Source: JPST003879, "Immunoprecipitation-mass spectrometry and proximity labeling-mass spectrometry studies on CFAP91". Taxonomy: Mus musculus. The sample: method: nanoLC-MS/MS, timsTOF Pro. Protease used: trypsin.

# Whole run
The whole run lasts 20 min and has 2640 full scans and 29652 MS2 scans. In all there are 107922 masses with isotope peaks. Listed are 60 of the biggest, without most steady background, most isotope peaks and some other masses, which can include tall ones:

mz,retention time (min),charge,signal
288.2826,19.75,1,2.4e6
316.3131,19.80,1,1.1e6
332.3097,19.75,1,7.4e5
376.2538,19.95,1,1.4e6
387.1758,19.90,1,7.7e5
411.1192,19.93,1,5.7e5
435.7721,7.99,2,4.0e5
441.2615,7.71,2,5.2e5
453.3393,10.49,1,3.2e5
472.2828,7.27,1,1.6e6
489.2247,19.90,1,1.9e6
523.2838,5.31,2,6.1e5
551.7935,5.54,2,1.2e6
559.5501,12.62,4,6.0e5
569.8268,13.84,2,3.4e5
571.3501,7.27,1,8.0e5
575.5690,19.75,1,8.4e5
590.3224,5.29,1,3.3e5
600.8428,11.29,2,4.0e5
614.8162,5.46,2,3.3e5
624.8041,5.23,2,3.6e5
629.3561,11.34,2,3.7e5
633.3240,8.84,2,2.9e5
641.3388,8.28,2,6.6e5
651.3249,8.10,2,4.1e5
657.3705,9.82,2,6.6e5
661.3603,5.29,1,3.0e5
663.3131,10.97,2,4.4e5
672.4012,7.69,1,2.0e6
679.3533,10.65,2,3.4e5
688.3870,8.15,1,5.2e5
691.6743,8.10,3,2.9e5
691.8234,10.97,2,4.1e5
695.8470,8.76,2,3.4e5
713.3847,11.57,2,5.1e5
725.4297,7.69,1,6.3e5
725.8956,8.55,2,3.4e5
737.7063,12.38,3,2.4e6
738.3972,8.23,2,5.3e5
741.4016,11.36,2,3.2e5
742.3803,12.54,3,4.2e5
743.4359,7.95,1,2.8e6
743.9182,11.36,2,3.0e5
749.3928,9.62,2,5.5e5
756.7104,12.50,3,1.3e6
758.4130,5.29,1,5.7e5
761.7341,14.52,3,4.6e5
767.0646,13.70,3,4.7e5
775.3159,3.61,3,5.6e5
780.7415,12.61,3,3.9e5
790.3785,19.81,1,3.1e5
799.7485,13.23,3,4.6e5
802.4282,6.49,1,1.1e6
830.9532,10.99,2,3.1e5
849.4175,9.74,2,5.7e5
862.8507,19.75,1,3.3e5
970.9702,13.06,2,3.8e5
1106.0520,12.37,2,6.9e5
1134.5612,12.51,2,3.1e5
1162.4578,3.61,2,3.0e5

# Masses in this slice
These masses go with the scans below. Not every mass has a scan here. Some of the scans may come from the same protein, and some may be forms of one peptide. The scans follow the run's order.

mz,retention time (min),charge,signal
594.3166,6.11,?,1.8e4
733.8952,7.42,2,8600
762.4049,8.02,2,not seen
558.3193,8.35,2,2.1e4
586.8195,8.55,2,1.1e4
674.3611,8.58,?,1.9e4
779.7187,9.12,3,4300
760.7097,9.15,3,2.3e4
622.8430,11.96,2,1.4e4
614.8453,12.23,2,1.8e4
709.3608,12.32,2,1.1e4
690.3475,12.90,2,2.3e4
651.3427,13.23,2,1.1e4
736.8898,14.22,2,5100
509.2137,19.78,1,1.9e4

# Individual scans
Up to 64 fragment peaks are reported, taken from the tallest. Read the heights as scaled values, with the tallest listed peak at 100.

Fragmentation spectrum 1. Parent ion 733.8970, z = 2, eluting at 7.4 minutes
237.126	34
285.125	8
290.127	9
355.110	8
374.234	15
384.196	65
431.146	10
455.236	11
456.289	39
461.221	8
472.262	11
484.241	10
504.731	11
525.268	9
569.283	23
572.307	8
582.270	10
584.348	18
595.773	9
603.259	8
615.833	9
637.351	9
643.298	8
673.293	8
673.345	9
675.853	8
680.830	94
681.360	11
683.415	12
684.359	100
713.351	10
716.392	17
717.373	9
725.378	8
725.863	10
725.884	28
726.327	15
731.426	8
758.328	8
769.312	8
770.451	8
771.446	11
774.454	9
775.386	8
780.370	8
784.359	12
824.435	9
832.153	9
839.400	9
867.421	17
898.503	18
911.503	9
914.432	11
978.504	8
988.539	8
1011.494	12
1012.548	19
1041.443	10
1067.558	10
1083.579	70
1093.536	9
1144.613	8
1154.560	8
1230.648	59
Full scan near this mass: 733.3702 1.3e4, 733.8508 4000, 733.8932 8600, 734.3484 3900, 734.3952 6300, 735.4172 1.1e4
Annotation:
456.289: y4
584.348: y5
683.415: y6
770.451: y7
898.503: y8
1012.548: y9
1083.579: y10
1230.648: y11
615.833: y11(2+)
684.359: y12(2+)
384.196: b3
455.236: b4
569.283: b5
784.359: b7
1011.494: b9
675.853: y12-NH3(2+)
725.378: precursor-NH3(2+)
Proposed peptide: VHFANQSVQPLAR, 99%
Source protein: Cilia- and flagella-associated protein 36 (Cfap36, Q8C6E0)

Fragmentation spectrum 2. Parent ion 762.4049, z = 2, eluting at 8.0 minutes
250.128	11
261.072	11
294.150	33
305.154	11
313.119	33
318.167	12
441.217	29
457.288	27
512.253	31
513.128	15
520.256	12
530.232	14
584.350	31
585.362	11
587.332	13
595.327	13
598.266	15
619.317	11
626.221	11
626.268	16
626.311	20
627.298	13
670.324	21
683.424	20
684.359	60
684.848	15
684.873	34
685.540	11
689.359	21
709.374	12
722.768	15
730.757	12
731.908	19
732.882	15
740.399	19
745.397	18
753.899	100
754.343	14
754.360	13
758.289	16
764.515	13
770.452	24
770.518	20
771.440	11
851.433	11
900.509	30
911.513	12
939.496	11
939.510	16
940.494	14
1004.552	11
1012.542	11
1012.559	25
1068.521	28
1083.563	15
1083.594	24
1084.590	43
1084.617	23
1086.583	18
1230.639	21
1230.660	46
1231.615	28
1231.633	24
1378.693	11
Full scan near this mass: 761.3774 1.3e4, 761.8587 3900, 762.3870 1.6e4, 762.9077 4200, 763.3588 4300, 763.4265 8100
Against scan 1, the neutral mass is about 57.02 Da heavier. The peaks in common include that scan's y5, y6, y7, y9, y10, y11 and y12(2+). Shifted by that mass: scan 1's b3 to 441.217, b4 to 512.253, b5 to 626.311, b9 to 1068.521.
Annotation:
584.350: y5
683.424: y6
770.452: y7
1012.559: y9
1083.594: y10
1230.660: y11
684.359: y12(2+)
441.217: b3
512.253: b4
626.311: b5
754.360: b6
1068.521: b9
753.899: precursor-NH3(2+)
Proposed peptide: [+57.0215]-VHFANQSVQPLAR, 80%
Source protein: Cilia- and flagella-associated protein 36 (Cfap36, Q8C6E0), if the peptide is right

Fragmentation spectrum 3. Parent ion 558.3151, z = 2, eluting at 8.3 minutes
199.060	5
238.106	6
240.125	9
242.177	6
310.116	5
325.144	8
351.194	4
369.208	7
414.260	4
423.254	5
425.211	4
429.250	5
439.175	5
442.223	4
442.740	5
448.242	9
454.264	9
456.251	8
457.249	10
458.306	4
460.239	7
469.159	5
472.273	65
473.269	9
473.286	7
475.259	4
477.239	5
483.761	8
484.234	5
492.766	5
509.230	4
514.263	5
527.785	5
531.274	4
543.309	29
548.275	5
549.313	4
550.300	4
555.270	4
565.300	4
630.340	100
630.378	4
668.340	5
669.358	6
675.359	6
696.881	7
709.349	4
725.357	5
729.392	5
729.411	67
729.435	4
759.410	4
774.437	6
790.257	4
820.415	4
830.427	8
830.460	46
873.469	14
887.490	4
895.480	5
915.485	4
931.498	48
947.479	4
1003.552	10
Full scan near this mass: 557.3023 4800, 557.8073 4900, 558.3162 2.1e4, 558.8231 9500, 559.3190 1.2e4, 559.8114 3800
Annotation:
472.273: y4
543.309: y5
630.340: y6
729.411: y7
830.460: y8
931.498: y9
454.264: y4-H2O
457.249: y9-H2O(2+)
492.766: y10-H2O(2+)
369.208: b4-H2O
549.313: precursor-H2O(2+)
Proposed peptide: LATTVSAPDLK, 99%
Source protein: Microtubule-associated protein 4 (Map4, P27546)

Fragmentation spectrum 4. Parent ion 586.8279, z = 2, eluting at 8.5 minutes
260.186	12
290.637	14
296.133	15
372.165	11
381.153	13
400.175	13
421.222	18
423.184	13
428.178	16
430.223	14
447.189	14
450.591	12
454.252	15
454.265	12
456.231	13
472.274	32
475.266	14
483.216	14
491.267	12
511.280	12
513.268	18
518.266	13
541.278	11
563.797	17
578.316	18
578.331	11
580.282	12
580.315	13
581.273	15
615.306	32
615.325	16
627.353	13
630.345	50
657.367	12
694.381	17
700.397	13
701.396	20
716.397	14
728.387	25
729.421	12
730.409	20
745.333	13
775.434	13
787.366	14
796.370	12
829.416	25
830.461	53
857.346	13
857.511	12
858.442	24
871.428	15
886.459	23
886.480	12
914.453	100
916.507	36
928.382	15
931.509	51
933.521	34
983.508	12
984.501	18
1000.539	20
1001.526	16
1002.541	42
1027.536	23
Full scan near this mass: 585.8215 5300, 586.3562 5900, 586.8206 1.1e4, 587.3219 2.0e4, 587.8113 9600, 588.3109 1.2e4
Compared with scan 3, this peptide measures about 57.03 Da heavier. Recurring here: that scan's y4, y7, y8 and y9.
Annotation:
472.274: y4
729.421: y7
830.461: y8
931.509: y9
1002.541: y10
630.345: b6
701.396: b7
454.265: y4-H2O
578.316: precursor-NH3(2+)
Proposed peptide: [+57.0215]-LATTVSAPDLK, 85%
Source protein: Microtubule-associated protein 4 (Map4, P27546)

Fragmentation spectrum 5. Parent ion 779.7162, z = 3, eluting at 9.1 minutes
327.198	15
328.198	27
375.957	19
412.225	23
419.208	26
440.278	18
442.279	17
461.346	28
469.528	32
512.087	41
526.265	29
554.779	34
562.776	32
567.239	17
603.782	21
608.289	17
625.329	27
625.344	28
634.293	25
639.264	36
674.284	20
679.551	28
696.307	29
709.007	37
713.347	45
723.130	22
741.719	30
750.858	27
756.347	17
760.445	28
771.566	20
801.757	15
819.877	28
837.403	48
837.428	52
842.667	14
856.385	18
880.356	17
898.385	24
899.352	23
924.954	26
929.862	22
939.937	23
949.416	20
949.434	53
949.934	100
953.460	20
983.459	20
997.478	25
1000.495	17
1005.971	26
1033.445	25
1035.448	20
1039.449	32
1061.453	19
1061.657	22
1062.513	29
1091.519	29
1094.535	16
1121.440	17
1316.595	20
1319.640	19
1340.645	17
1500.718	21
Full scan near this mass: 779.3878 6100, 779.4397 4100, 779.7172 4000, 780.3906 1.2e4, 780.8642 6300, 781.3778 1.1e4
Annotation:
412.225: y3
526.265: y4
625.344: y5
837.428: y7
419.208: y7(2+)
1000.495: y8
856.385: y15(2+)
949.434: y16(2+)
1005.971: y17(2+)
1062.513: y18(2+)
327.198: b3
554.779: b10(2+)
1500.718: b13
750.858: b13(2+)
983.459: y8-NH3
997.478: y17-NH3(2+)
1091.519: b10-NH3
1319.640: b12-H2O
949.934: y16(2+) iso1
Proposed peptide: NVIIWGNHSSTQYPDVNH[+57.0215]AK, 70%
Source protein: Malate dehydrogenase, cytoplasmic (Mdh1, P14152), if the peptide is right

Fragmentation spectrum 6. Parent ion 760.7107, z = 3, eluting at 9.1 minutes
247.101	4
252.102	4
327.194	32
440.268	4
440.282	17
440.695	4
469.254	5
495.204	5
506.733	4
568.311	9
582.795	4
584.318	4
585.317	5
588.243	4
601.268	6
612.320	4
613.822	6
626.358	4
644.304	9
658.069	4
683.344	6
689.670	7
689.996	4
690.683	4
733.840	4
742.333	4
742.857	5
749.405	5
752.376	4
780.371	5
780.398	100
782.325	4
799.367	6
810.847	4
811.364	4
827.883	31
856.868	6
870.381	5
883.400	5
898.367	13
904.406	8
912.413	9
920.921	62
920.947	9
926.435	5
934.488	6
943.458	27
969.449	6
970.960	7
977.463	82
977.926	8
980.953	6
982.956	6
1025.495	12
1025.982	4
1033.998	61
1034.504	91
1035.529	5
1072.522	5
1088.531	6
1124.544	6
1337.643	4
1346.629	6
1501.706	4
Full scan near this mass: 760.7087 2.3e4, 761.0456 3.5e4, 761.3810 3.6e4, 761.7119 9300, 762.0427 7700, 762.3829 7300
Annotation:
469.254: y4
568.311: y5
683.344: y6
780.398: y7
943.458: y8
1346.629: y12
799.367: y14(2+)
827.883: y15(2+)
920.921: y16(2+)
977.463: y17(2+)
1033.998: y18(2+)
689.670: y18(3+)
440.282: b4
626.358: b5
934.488: b8
1337.643: b12
926.435: y8-NH3
733.840: y13-NH3(2+)
912.413: y16-NH3(2+)
1025.495: y18-NH3(2+)
495.204: internal-WGNH
1034.504: y18(2+) iso1
Proposed peptide: NVIIWGNHSSTQYPDVNHAK, 99%
Source protein: Malate dehydrogenase, cytoplasmic (Mdh1, P14152)

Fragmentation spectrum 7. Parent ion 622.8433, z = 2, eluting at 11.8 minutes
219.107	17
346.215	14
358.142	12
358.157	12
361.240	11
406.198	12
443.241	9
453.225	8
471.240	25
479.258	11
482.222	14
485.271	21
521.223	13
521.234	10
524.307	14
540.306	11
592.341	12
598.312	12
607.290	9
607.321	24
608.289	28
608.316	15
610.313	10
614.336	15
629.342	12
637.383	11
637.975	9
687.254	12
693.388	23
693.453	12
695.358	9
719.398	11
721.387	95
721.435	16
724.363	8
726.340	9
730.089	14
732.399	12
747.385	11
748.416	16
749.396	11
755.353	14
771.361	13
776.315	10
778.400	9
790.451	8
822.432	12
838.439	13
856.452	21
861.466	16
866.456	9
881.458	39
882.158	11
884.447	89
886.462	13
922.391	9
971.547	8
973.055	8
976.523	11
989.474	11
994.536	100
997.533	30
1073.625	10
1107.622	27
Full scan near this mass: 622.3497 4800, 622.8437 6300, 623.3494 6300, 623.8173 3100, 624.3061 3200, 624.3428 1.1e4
Annotation:
361.240: y3
524.307: y4
637.383: y5
881.458: y7
994.536: y8
1107.622: y9
479.258: b4
608.289: b5
721.387: b6
884.447: b7
997.533: b8
748.416: y6-H2O
749.396: y6-NH3
976.523: y8-H2O
866.456: b7-H2O
693.388: a6
856.452: a7
614.336: precursor-NH3(2+)
358.157: internal-LDE
406.198: internal-ELY
471.240: internal-LLDE
521.223: internal-DELY
Proposed peptide: HLLDELYITK, 99%
Source protein: DDHD domain containing 1 (Ddhd1, F8WIJ5)

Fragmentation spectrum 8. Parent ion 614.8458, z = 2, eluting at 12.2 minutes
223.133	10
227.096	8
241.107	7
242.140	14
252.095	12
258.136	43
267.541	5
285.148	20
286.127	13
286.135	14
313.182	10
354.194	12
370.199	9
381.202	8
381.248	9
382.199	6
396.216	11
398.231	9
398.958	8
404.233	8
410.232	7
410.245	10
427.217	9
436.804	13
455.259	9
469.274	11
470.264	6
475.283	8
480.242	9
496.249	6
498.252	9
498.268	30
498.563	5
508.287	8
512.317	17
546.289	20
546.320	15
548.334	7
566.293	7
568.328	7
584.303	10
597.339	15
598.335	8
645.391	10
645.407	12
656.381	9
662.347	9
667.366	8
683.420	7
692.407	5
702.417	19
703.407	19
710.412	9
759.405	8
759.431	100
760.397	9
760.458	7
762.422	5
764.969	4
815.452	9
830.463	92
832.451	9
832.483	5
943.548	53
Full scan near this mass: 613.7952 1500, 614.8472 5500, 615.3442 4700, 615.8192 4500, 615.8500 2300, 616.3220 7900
Annotation:
475.283: y5
546.320: y6
645.391: y7
702.417: y8
759.431: y9
830.463: y10
943.548: y11
286.135: b2
470.264: b4
584.303: b6
566.293: b6-H2O
313.182: internal-VAAA
Proposed peptide: [+57.0215]-DLLAGGVAAAVSK, 65%; or D[+57.0215]LLAGGVAAAVSK, 10%
Source protein: ADP/ATP translocase 4 (Slc25a31, Q3V132), if the peptide is right

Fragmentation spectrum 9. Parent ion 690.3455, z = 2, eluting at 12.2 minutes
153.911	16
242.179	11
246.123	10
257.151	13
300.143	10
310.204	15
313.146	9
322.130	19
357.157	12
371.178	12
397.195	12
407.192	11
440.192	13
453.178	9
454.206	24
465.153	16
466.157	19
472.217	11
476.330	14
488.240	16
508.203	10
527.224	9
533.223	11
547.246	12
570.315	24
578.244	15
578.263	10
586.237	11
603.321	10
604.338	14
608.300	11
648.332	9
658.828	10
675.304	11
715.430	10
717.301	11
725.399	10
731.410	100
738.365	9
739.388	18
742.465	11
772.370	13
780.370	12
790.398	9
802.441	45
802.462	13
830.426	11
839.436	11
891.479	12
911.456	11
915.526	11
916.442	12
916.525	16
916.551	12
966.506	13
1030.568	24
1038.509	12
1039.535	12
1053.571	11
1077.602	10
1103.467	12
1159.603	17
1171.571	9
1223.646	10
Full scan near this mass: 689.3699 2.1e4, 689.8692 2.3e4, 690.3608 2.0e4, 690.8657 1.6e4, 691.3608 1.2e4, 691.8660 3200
Annotation:
731.410: y6
802.441: y7
915.526: y8
1030.568: y9
1159.603: y10
465.153: b3
578.244: b4
472.217: internal-PC[+57.0215]IT
Proposed peptide: [+57.0215]-YEDLAPC[+57.0215]ITLK, 90%
Source protein: Tripeptidyl-peptidase 2 (Tpp2, Q64514)

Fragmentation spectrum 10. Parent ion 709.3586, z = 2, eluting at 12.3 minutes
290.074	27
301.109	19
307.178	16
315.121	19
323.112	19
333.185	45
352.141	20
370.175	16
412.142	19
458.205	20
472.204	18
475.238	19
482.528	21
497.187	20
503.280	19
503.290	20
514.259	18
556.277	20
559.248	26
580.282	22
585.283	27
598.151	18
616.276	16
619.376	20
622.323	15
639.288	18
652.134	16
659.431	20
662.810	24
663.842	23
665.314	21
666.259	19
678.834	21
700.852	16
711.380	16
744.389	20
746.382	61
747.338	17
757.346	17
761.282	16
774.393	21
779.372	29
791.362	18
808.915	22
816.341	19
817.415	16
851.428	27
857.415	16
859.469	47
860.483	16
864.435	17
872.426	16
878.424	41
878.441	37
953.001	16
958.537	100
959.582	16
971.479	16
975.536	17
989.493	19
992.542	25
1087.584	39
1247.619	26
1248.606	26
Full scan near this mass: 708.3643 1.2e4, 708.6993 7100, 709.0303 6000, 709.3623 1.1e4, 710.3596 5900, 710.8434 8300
Annotation:
333.185: y2
503.290: y4
746.382: y6
859.469: y7
958.537: y8
1087.584: y9
1247.619: y10
559.248: b4
700.852: precursor-NH3(2+)
Proposed peptide: [+57.0215]-IC[+57.0215]EVINEAVWK, 80%
Source protein: Tripeptidyl-peptidase 2 (Tpp2, Q64514), if the peptide is right

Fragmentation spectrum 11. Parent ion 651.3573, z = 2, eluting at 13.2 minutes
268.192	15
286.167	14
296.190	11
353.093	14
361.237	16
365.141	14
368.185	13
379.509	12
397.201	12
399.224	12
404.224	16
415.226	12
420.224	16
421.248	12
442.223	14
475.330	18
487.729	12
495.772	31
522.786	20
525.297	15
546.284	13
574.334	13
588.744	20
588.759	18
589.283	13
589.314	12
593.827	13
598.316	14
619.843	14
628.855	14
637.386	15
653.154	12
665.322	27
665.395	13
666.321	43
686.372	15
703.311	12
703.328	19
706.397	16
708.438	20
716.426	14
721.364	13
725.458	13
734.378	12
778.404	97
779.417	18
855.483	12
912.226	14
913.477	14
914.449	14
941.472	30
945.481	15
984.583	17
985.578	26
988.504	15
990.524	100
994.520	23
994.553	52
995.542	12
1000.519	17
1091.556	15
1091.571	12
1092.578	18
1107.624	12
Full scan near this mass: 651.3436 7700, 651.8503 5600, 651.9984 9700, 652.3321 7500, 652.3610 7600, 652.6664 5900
Compared with scan 7, this peptide measures about 57.03 Da heavier. Shared peaks include scan 7's y3, y5, y8 and y9. Shifted by that mass: that scan's b5 to 665.322, b6 to 778.404, b7 to 941.472.
Annotation:
361.237: y3
637.386: y5
994.553: y8
1107.624: y9
421.248: b3
665.322: b5
778.404: b6
941.472: b7
913.477: a7
Proposed peptide: [+57.0215]-HLLDELYITK, 75%; or H[+57.0215]LLDELYITK, 15%
Source protein: DDHD domain containing 1 (Ddhd1, F8WIJ5)

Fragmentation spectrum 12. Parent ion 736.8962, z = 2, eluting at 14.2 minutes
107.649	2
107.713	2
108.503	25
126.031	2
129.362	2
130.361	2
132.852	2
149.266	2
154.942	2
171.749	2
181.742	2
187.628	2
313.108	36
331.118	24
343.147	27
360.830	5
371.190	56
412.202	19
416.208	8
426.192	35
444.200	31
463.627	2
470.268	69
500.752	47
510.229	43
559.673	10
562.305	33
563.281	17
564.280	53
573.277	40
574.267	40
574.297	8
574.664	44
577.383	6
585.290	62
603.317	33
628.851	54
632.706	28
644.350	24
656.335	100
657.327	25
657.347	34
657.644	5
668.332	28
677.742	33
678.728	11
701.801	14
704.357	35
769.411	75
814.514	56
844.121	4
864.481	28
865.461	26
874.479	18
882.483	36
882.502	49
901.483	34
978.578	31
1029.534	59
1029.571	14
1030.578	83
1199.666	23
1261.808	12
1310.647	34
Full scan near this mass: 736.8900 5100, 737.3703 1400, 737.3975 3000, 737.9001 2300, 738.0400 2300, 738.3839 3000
Annotation:
470.268: y4
585.290: y5
656.335: y6
769.411: y7
882.502: y8
1029.571: y9
1199.666: y11
628.851: y12(2+)
331.118: b4
444.200: b5
704.357: b7
864.481: y8-H2O
865.461: y8-NH3
313.108: b4-H2O
426.192: b5-H2O
573.277: b6-H2O
416.208: a5
Proposed peptide: TDGGLFLLADVSHK, 90%
Source protein: Piwi-like protein 2 (Piwil2, Q8CDG1)

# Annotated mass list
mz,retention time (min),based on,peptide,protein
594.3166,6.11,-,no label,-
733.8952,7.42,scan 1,VHFANQSVQPLAR,Cfap36
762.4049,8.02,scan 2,[+57.0215]-VHFANQSVQPLAR (uncertain),"Cfap36, if the peptide is right"
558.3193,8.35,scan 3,LATTVSAPDLK,Map4
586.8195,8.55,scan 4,[+57.0215]-LATTVSAPDLK,Map4
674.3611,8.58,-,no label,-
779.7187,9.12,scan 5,NVIIWGNHSSTQYPDVNH[+57.0215]AK (uncertain),"Mdh1, if the peptide is right"
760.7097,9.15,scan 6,NVIIWGNHSSTQYPDVNHAK,Mdh1
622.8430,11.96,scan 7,HLLDELYITK,Ddhd1
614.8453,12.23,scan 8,[+57.0215]-DLLAGGVAAAVSK (uncertain),"Slc25a31, if the peptide is right"
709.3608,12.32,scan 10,[+57.0215]-IC[+57.0215]EVINEAVWK (uncertain),"Tpp2, if the peptide is right"
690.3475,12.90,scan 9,[+57.0215]-YEDLAPC[+57.0215]ITLK,Tpp2
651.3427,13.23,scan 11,[+57.0215]-HLLDELYITK (site uncertain),Ddhd1
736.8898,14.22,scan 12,TDGGLFLLADVSHK,Piwil2
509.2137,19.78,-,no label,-